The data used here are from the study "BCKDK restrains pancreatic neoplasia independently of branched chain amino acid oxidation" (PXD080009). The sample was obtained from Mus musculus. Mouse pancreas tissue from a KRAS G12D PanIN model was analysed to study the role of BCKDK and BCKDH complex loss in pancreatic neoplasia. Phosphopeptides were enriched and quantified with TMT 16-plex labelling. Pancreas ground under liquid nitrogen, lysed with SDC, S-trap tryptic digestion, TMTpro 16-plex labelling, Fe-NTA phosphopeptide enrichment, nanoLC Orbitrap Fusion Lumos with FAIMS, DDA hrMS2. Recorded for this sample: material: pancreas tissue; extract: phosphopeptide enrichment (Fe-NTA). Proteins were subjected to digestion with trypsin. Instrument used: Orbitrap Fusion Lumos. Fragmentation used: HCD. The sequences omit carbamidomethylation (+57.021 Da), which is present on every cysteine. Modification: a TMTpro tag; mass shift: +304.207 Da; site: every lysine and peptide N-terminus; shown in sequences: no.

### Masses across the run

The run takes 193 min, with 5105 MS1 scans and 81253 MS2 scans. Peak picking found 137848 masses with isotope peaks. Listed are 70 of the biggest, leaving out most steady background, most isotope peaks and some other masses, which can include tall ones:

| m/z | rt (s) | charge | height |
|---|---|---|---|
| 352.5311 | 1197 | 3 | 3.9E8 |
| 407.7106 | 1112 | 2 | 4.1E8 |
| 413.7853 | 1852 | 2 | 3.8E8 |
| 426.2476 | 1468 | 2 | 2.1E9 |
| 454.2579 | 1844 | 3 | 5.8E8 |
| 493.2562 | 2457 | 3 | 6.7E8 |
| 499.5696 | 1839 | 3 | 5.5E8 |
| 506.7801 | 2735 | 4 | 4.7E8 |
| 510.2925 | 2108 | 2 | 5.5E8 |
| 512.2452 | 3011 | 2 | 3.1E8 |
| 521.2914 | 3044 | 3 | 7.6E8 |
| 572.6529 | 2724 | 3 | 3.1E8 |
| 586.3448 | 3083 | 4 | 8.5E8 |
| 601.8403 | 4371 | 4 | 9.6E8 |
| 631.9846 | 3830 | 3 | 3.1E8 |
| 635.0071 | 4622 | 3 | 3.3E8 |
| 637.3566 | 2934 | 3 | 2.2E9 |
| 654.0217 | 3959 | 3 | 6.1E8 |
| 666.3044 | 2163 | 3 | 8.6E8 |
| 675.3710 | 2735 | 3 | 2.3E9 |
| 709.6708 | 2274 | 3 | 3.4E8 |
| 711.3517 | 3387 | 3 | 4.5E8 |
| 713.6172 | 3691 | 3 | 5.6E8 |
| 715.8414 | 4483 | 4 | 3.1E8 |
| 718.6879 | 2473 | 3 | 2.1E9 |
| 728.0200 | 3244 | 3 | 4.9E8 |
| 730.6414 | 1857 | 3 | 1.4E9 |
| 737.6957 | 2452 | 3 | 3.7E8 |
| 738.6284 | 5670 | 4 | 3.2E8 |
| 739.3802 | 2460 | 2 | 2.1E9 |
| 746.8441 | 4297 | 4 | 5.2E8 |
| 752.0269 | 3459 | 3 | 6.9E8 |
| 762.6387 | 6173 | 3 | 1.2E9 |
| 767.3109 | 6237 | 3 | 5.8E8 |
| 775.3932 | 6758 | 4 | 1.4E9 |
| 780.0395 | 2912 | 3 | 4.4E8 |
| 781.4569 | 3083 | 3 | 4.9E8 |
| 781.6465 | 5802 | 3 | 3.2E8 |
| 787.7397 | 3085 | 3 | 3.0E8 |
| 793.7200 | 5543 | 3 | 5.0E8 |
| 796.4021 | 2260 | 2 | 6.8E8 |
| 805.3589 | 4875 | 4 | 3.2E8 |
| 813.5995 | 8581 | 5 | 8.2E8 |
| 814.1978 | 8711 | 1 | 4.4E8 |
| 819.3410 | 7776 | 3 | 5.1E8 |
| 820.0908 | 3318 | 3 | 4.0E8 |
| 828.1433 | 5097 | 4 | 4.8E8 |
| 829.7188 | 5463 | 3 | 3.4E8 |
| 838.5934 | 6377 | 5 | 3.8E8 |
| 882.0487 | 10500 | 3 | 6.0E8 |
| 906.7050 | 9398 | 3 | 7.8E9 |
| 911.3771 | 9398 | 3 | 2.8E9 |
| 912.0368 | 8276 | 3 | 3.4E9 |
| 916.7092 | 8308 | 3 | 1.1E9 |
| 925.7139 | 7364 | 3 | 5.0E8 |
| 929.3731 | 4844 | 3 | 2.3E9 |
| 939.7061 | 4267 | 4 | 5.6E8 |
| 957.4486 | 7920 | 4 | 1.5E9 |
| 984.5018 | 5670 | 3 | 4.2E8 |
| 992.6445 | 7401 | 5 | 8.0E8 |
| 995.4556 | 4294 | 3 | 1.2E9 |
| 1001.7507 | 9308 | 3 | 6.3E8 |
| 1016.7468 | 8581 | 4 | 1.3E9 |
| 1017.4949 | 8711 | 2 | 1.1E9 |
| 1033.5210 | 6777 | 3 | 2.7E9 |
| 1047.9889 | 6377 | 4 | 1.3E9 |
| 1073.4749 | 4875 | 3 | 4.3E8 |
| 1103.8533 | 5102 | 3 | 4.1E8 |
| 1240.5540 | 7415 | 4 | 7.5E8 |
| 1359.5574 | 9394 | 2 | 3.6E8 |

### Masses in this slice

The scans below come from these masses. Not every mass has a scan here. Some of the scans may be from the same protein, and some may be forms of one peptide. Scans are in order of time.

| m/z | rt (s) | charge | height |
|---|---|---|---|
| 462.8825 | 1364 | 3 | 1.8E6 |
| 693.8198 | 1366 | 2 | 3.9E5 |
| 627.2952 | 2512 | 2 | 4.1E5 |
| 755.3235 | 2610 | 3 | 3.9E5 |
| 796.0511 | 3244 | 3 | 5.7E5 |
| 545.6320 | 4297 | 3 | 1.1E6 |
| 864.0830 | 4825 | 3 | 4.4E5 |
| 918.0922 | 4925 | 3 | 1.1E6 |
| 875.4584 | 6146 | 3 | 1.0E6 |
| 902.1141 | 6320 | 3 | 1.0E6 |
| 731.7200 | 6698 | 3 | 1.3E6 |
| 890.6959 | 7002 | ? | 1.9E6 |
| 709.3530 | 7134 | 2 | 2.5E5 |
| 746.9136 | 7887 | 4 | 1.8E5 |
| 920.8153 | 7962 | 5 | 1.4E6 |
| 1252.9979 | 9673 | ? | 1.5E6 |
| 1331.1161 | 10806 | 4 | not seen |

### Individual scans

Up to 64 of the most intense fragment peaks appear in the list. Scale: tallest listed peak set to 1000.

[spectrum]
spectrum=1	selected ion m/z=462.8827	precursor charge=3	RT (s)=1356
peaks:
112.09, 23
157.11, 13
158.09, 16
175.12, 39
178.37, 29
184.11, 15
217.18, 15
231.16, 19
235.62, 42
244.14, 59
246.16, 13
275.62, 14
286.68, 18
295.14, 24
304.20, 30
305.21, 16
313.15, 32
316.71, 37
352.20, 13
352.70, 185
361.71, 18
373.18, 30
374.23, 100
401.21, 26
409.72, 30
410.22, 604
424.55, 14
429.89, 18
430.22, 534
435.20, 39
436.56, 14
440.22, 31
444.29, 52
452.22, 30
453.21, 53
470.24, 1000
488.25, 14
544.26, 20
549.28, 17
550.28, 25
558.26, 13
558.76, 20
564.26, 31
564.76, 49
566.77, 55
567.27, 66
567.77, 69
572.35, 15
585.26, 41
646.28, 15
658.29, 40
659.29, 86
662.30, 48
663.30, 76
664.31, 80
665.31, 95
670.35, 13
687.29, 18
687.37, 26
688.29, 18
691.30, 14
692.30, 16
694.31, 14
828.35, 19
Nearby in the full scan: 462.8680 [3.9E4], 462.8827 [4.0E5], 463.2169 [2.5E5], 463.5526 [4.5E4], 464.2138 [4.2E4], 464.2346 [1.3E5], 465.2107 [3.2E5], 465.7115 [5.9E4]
First choice: RQDDPES[Phospho]R
Chance of being right: 99%
Marked peaks: imm(R-NH3) 112.09; y1-H2O+ 157.11; y1-NH3+ 158.09; y1+ 175.12; b1++ 231.16; y4-H3PO4++ 235.62; y2-H3PO4+ 244.14; b2-NH3++ 286.68; tag ion 305.21; b3++ 352.70; y3-H3PO4+ 373.18; b4-H2O++ 401.21; b4++ 410.22; precursor-H3PO4+++ 430.22; y4-H3PO4+ 470.24; b2-NH3+ 572.35; y5-H3PO4+ 585.26; b3-NH3+ 687.37; y7-H3PO4+ 828.35

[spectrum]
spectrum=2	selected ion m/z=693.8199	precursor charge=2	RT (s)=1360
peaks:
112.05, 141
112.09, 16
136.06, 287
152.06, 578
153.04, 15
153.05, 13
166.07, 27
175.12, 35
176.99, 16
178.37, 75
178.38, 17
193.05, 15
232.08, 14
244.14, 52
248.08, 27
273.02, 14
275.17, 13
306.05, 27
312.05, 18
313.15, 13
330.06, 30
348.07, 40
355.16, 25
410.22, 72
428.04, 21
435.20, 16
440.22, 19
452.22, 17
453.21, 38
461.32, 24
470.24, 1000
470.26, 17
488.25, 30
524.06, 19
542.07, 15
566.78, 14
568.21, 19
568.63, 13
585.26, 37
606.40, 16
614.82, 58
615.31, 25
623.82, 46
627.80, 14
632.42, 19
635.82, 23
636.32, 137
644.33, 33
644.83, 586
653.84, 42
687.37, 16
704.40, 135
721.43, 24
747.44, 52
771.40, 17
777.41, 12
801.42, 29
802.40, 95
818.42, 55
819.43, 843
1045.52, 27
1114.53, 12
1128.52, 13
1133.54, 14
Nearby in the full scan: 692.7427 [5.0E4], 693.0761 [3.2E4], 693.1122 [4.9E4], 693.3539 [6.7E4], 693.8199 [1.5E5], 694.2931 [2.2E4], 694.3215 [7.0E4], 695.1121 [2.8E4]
First choice: RQDDPES[Phospho]R
Chance of being right: 98%
Marked peaks: imm(R-NH3) 112.09; y1+ 175.12; y2-H3PO4+ 244.14; b4++ 410.22; b1+ 461.32; y4-H3PO4+ 470.24; y4+ 568.21; y5-H3PO4+ 585.26; precursor-H3PO4++ 644.83; b3-NH3+ 687.37; b3+ 704.40; b4-H2O+ 801.42; b4-NH3+ 802.40; b4+ 819.43; b6+ 1045.52; b7-H3PO4+ 1114.53

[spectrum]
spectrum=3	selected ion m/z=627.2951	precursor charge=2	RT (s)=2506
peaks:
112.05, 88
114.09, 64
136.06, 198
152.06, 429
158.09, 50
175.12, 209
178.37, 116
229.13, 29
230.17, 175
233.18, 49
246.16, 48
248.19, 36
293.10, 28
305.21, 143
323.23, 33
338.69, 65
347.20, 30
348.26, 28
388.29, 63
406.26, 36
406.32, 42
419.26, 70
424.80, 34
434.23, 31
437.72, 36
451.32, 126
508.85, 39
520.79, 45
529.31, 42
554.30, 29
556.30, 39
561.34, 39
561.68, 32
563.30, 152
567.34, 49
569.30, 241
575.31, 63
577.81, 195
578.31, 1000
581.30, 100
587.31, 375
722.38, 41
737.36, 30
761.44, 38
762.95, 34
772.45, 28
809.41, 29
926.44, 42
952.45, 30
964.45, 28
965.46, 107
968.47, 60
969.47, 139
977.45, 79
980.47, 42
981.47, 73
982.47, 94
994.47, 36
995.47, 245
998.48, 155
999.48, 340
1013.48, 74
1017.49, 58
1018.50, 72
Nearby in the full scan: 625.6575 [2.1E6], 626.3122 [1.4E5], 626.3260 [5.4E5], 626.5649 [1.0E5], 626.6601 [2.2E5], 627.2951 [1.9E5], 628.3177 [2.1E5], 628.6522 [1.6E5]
First choice: NSS[Phospho]FSTAR
Chance of being right: 70%
Next best: NS[Phospho]SFSTAR, 30%
Marked peaks, taking the likeliest candidate: y1-NH3+ 158.09; y1+ 175.12; y2-NH3+ 229.13; y2+ 246.16; tag ion 305.21; y3+ 347.20; b1+ 419.26; y4+ 434.23; b3-H3PO4+ 575.31; precursor-H3PO4++ 578.31; y5+ 581.30; b4-H3PO4+ 722.38; y7-H3PO4+ 737.36; b5-H3PO4+ 809.41

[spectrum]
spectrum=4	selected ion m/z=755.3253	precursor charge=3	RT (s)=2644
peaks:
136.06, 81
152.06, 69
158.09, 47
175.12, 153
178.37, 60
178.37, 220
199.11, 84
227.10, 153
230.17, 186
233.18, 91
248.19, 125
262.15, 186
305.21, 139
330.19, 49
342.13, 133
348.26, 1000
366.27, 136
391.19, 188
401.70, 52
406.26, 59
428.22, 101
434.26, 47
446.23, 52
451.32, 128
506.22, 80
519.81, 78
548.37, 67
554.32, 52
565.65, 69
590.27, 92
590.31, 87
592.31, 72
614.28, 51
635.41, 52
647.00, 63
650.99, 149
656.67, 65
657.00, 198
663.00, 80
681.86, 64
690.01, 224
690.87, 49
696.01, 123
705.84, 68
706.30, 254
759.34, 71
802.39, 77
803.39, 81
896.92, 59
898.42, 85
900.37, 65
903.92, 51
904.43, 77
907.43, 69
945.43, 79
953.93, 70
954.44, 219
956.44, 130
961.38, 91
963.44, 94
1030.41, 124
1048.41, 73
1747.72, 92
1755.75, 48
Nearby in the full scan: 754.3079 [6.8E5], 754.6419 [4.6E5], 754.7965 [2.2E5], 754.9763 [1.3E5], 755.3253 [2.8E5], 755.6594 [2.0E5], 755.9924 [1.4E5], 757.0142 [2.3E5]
First choice: GKEDS[Phospho]AS[Phospho]DAEDESR
Chance of being right: 99%
Marked peaks: y1-NH3+ 158.09; y1+ 175.12; y2+ 262.15; tag ion 305.21; y3+ 391.19; y4+ 506.22; b4++ 519.81; b5-H3PO4++ 554.32; y6+ 706.30; y9-H3PO4+ 961.38

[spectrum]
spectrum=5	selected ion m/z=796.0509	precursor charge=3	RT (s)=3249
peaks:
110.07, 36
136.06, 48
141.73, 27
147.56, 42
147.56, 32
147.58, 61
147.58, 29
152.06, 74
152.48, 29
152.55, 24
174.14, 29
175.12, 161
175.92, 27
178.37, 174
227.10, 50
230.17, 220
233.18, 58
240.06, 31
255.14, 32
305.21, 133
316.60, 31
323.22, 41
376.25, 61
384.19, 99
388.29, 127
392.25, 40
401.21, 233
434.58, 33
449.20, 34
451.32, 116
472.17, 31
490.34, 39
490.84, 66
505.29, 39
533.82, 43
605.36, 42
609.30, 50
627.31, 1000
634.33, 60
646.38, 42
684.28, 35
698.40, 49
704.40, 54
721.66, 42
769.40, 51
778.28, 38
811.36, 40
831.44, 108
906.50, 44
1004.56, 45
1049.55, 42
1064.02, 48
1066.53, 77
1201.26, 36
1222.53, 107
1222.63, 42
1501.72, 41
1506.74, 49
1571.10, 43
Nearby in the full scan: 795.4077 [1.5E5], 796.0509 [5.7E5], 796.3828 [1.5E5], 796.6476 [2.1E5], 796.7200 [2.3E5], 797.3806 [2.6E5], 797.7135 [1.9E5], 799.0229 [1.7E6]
First choice: AEEKPGAADS[Phospho]DPEPER
Chance of being right: 99%
Marked peaks: y1+ 175.12; PE internal 227.10; tag ion 305.21; b1+ 376.25; y3-NH3+ 384.19; y3+ 401.21; b2+ 505.29; b4++ 533.82; y5-H2O+ 609.30; y5+ 627.31; b3+ 634.33; b7++ 646.38; y7-H3PO4+ 811.36; b11-H3PO4++ 831.44; y12-H3PO4+ 1222.53

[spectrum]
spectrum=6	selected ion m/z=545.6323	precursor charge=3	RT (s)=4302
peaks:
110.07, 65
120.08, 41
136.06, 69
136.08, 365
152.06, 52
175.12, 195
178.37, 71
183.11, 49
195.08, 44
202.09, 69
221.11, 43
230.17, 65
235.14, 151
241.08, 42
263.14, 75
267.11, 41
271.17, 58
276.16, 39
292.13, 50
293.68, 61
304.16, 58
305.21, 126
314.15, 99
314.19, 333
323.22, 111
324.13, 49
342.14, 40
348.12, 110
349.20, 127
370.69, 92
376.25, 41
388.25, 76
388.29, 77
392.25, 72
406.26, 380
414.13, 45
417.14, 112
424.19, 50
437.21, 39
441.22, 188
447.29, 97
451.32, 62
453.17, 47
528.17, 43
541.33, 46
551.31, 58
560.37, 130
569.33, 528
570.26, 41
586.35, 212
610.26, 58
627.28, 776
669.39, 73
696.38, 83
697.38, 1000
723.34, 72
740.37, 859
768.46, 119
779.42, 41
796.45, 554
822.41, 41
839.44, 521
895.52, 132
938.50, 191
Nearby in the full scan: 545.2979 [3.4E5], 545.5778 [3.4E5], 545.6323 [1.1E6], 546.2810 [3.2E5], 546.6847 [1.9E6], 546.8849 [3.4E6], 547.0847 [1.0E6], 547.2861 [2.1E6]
First choice: TYQVVLGEHER
Chance of being right: 99%
Marked peaks: imm(H) 110.07; imm(Y) 136.08; y1+ 175.12; y3++ 221.11; EH internal 267.11; YQ internal 292.13; y2+ 304.16; tag ion 305.21; y5++ 314.15; GEH internal 324.13; y6++ 370.69; b1+ 406.26; y3-NH3+ 424.19; LGEH internal 437.21; y3+ 441.22; GEHE internal 453.17; a2+ 541.33; b2-H2O+ 551.31; b2+ 569.33; y4+ 570.26; y5-NH3+ 610.26; y5+ 627.28; a3+ 669.39; b3+ 697.38; y6-NH3+ 723.34; y6+ 740.37; a4+ 768.46; b4-NH3+ 779.42; b4+ 796.45; y7-NH3+ 822.41; y7+ 839.44; b5+ 895.52; y8+ 938.50

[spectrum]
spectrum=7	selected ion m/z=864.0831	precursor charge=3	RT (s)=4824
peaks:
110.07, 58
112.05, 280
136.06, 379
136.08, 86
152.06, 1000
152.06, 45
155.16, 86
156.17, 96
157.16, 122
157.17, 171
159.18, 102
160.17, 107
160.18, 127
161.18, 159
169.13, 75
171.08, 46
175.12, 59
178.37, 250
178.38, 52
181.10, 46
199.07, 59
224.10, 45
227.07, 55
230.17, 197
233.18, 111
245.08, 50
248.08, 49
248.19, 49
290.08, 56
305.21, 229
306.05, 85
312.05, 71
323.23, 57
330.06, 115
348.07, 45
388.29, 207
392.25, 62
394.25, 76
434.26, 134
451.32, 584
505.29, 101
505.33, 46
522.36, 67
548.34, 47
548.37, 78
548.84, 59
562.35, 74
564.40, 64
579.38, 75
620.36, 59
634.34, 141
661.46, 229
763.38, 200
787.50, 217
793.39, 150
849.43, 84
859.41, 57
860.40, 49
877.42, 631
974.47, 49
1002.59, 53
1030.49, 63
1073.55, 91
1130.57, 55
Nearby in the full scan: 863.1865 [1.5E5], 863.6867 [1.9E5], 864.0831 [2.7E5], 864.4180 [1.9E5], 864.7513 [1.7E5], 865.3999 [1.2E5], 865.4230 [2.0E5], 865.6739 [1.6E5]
First choice: EAEENPVGACESQGS[Phospho]PLK
Chance of being right: 99%
Marked peaks: tag ion 305.21; y5-H3PO4++ 394.25; b1+ 434.26; y1+ 451.32; b2+ 505.29; y2+ 564.40; b3+ 634.34; y3+ 661.46; b4+ 763.38; y5-H3PO4+ 787.50; a5+ 849.43; b5-H2O+ 859.41; b5-NH3+ 860.40; b5+ 877.42; b6+ 974.47; y7-H3PO4+ 1002.59; b7+ 1073.55; b8+ 1130.57

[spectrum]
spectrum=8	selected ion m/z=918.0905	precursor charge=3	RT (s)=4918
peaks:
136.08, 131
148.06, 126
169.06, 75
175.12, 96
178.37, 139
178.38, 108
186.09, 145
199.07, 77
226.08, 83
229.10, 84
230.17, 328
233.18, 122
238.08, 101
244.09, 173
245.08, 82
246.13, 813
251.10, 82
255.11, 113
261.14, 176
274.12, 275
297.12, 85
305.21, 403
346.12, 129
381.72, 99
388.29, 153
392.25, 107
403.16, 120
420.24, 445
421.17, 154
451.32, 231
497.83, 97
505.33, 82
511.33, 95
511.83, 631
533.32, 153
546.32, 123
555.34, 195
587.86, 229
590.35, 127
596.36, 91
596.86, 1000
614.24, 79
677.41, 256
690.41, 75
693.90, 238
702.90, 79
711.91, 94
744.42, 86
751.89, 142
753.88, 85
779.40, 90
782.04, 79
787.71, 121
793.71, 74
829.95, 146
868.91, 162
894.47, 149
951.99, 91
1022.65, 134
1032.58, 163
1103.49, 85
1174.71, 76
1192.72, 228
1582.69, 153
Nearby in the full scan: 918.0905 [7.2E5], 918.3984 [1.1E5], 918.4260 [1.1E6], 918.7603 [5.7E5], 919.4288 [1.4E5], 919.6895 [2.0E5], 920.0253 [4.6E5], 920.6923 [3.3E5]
First choice: DLGKST[Phospho]PDTGNENEGQCLE
Chance of being right: 98%
Marked peaks: y1+ 148.06; y2+ 261.14; tag ion 305.21; GQC internal 346.12; a1+ 392.25; y3-H2O+ 403.16; b1+ 420.24; y3+ 421.17; a2+ 505.33; b4++ 511.83; b2+ 533.32; b5++ 555.34; b3+ 590.35; b6-H3PO4++ 596.86; PDTGNE internal 614.24; b8-H3PO4++ 702.90; b8++ 751.89; b4+ 1022.65; b6-H3PO4+ 1192.72

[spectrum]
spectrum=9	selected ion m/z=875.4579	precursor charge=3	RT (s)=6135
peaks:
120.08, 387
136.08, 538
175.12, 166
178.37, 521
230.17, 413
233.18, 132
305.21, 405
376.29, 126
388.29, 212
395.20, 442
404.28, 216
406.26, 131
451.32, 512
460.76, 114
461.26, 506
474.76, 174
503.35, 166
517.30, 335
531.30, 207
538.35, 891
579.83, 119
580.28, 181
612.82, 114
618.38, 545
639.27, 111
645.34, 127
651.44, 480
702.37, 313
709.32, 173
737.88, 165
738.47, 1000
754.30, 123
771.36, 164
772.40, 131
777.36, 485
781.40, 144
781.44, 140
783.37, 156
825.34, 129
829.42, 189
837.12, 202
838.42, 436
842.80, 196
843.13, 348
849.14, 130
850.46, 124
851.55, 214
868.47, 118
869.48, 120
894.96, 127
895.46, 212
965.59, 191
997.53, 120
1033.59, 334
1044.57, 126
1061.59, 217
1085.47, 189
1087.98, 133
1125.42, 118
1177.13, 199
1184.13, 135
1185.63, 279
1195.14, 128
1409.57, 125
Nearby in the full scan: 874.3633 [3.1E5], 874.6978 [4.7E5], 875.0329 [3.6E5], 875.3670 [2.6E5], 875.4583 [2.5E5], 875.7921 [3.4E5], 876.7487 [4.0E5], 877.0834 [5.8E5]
First choice: TSSRET[Phospho]IPMNASNLSLSK
Chance of being right: 45%
Next best: TS[Phospho]SRETIPMNASNLSLSK, 25%; TSS[Phospho]RETIPMNASNLSLSK, 25%
Marked peaks, taking the likeliest candidate: tag ion 305.21; b1+ 406.26; y1+ 451.32; b6-H3PO4++ 474.76; b7-H3PO4++ 531.30; y2+ 538.35; b8-H3PO4++ 579.83; b7++ 580.28; b9-H3PO4++ 645.34; y3+ 651.44; b10-H3PO4++ 702.37; b11-H3PO4++ 737.88; y4+ 738.47; b12-H3PO4++ 781.40; b13-H3PO4++ 838.42; precursor-H3PO4+++ 842.80; precursor-H3PO4+++ isotope 843.13; y5+ 851.55; b14-H3PO4++ 894.96; b14-H3PO4++ isotope 895.46; y6+ 965.59; b7-H3PO4+ 1061.59

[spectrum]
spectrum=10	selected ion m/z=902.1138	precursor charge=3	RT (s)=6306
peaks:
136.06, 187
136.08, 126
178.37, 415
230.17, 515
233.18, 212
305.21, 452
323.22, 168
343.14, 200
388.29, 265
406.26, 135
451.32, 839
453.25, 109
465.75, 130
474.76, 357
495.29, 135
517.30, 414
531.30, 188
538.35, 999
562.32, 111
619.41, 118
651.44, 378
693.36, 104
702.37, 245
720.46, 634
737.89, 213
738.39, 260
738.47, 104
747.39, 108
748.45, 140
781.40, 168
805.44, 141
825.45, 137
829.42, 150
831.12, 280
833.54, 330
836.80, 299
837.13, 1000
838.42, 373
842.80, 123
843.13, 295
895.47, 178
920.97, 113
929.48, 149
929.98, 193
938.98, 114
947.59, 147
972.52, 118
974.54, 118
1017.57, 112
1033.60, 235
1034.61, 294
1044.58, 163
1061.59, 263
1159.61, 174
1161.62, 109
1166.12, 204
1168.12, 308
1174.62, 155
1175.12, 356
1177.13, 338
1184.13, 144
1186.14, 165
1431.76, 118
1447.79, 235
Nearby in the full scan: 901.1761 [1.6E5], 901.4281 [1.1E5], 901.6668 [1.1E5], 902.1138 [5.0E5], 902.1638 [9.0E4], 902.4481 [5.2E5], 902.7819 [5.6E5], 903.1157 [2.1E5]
First choice: TSSRET[Phospho]IPMNASNLS[Phospho]LSK
Chance of being right: 50%
Next best: TSS[Phospho]RETIPMNASNLS[Phospho]LSK, 30%; TS[Phospho]SRETIPMNASNLS[Phospho]LSK, 20%
Marked peaks, taking the likeliest candidate: tag ion 305.21; PMN internal 343.14; b1+ 406.26; y1+ 451.32; b6-H3PO4++ 474.76; b7-H3PO4++ 531.30; y2+ 538.35; b3-H2O+ 562.32; y3+ 651.44; b10-H3PO4++ 702.37; y4-H3PO4+ 720.46; b11-H3PO4++ 737.89; b11-H3PO4++ isotope 738.39; b12-H3PO4++ 781.40; y5-H3PO4+ 833.54; b13-H3PO4++ 838.42; y6-H3PO4+ 947.59; y7-H3PO4+ 1034.61; b7-H3PO4+ 1061.59; y11-H3PO4+ 1447.79

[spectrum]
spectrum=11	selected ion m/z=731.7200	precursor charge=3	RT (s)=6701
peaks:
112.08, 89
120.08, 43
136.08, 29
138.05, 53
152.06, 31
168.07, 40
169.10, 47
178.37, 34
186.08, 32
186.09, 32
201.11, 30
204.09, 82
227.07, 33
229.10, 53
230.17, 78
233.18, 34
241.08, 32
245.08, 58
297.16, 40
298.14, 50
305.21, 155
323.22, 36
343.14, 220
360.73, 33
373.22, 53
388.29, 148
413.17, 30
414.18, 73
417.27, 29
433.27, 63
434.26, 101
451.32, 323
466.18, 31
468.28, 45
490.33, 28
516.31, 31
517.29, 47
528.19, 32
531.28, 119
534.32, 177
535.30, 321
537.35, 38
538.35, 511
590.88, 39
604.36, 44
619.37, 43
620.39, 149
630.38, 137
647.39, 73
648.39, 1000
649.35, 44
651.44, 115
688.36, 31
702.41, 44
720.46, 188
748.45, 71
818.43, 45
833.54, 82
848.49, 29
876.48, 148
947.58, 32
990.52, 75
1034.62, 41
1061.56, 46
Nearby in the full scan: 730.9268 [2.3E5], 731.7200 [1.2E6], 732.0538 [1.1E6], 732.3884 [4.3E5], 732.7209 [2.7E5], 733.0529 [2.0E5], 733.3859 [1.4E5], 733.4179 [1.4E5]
First choice: ETIPMNASNLS[Phospho]LSK
Chance of being right: 99%
Marked peaks: NA internal 186.09; PM-CO internal 201.11; PM internal 229.10; tag ion 305.21; PMN internal 343.14; y4-H3PO4++ 360.73; PMNA internal 414.18; y5-H3PO4++ 417.27; b1+ 434.26; y1+ 451.32; b2-H2O+ 517.29; b2+ 535.30; y2+ 538.35; a3+ 620.39; b3-H2O+ 630.38; b3+ 648.39; y3+ 651.44; y4-H3PO4+ 720.46; y4+ 818.43; y5-H3PO4+ 833.54; a5+ 848.49; b5+ 876.48; y6-H3PO4+ 947.58; b6+ 990.52; y7-H3PO4+ 1034.62; b7+ 1061.56

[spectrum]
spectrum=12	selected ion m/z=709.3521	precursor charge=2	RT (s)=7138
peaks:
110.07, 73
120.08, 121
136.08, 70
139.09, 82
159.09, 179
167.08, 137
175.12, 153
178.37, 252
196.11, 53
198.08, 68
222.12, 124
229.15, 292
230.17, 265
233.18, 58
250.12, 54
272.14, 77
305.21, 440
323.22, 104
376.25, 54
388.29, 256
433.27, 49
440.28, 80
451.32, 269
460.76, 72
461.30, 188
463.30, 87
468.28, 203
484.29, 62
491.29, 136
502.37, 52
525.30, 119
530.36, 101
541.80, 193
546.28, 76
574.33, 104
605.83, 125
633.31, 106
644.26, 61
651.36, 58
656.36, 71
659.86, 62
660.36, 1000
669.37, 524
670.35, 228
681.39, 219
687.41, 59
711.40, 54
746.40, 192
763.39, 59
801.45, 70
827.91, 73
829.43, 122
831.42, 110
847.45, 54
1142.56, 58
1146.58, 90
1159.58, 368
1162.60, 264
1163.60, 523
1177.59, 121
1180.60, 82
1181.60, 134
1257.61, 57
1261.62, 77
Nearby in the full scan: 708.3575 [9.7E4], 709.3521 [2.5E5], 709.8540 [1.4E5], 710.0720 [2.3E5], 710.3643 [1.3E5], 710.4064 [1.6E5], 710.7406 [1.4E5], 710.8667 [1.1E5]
First choice: WT[Phospho]LGGMVNR
Chance of being right: 99%
Marked peaks: imm(W) 159.09; y1+ 175.12; y2-NH3+ 272.14; tag ion 305.21; a1+ 463.30; b1+ 491.29; b2-H3PO4+ 574.33; y6+ 633.31; precursor-H3PO4++ 660.36; b3-H3PO4+ 687.41; y7+ 746.40; b5-H3PO4+ 801.45; y8-H3PO4+ 829.43

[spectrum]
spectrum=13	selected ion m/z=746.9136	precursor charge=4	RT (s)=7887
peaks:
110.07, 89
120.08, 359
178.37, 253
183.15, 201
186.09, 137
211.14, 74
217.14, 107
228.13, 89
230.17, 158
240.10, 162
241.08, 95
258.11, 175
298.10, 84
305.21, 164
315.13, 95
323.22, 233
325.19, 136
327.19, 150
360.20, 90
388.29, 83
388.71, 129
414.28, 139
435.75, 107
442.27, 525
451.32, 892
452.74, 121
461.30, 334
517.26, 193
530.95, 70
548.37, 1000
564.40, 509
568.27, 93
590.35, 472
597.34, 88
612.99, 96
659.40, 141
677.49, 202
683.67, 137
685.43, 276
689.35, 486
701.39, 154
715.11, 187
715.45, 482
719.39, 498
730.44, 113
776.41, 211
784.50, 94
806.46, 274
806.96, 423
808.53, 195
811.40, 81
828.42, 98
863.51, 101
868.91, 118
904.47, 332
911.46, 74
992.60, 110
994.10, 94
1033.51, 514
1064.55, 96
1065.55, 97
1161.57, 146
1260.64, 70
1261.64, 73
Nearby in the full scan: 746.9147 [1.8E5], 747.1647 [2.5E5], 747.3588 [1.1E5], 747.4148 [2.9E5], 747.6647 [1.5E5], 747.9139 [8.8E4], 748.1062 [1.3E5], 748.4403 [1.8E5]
First choice: GVEEGQEQVIPINAGDLFVHPK
Chance of being right: 99%
Marked peaks: imm(H) 110.07; imm(F) 120.08; IP-CO internal 183.15; GQ internal 186.09; IP internal 211.14; QV internal 228.13; QE-H2O internal 240.10; QE internal 258.11; tag ion 305.21; EGQ internal 315.13; PIN internal 325.19; y1+ 451.32; b2+ 461.30; y2+ 548.37; PINAGD internal 568.27; b3+ 590.35; y3+ 685.43; y10++ 701.39; b4+ 719.39; b5+ 776.41; y4+ 784.50; y12++ 806.46; y12++ isotope 806.96; b6+ 904.47; b7+ 1033.51; b8+ 1161.57; b9+ 1260.64; b9+ isotope 1261.64

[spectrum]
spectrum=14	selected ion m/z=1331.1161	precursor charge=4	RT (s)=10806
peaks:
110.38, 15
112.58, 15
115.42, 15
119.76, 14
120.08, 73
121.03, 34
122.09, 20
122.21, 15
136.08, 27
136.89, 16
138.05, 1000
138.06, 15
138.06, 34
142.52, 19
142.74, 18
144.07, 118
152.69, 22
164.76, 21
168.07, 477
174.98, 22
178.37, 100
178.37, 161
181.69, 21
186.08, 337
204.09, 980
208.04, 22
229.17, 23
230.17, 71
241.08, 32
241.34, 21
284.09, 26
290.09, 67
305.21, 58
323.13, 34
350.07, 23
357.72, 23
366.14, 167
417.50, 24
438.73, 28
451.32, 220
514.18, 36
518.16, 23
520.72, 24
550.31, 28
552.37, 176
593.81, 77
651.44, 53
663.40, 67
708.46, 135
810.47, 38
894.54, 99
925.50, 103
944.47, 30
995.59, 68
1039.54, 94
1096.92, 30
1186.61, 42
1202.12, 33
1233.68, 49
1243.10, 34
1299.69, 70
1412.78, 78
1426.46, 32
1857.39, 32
First choice: unidentified

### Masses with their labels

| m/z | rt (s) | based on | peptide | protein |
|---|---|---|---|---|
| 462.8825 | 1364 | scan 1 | RQDDPES[Phospho]R | Fas |
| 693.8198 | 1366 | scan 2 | RQDDPES[Phospho]R | Fas |
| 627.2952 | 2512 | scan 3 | NSS[Phospho]FSTAR (site uncertain) | Sh3pxd2a |
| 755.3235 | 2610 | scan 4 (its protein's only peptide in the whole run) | GKEDS[Phospho]AS[Phospho]DAEDESR | Cdca7l (rests on one peptide) |
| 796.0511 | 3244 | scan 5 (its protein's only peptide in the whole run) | AEEKPGAADS[Phospho]DPEPER | Tbx2 (rests on one peptide) |
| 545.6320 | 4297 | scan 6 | TYQVVLGEHER | Cela3b |
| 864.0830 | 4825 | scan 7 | EAEENPVGACESQGS[Phospho]PLK | Sh3pxd2a |
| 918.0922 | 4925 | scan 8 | DLGKST[Phospho]PDTGNENEGQCLE | Fas |
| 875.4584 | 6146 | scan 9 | TSSRET[Phospho]IPMNASNLSLSK (site uncertain) | Fas |
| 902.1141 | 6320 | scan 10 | TSSRET[Phospho]IPMNASNLS[Phospho]LSK (site uncertain) | Fas |
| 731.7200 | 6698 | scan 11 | ETIPMNASNLS[Phospho]LSK | Fas |
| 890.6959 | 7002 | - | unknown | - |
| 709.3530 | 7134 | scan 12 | WT[Phospho]LGGMVNR | Sh3pxd2a |
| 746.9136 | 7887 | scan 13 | GVEEGQEQVIPINAGDLFVHPK | Cela3b |
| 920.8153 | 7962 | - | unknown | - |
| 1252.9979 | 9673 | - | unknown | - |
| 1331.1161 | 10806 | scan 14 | unknown | - |

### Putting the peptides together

- Scans 1, 2, 8, 9, 10 and 11: 4 peptides of Tumor necrosis factor receptor superfamily member 6 (Fas, P25446). These scans cover residues 198-223 and 309-327 of its 327 residues.
- Scans 3, 7 and 12: 3 peptides of SH3 and PX domain-containing protein 2A (Sh3pxd2a, O89032). These scans cover residues 255-263, 532-549 and 1006-1013 of its 1124 residues.
- Scans 6 and 13: 2 peptides of Chymotrypsin-like elastase family member 3B (Cela3b, Q9CQ52). These scans cover residues 79-111 of its 269 residues.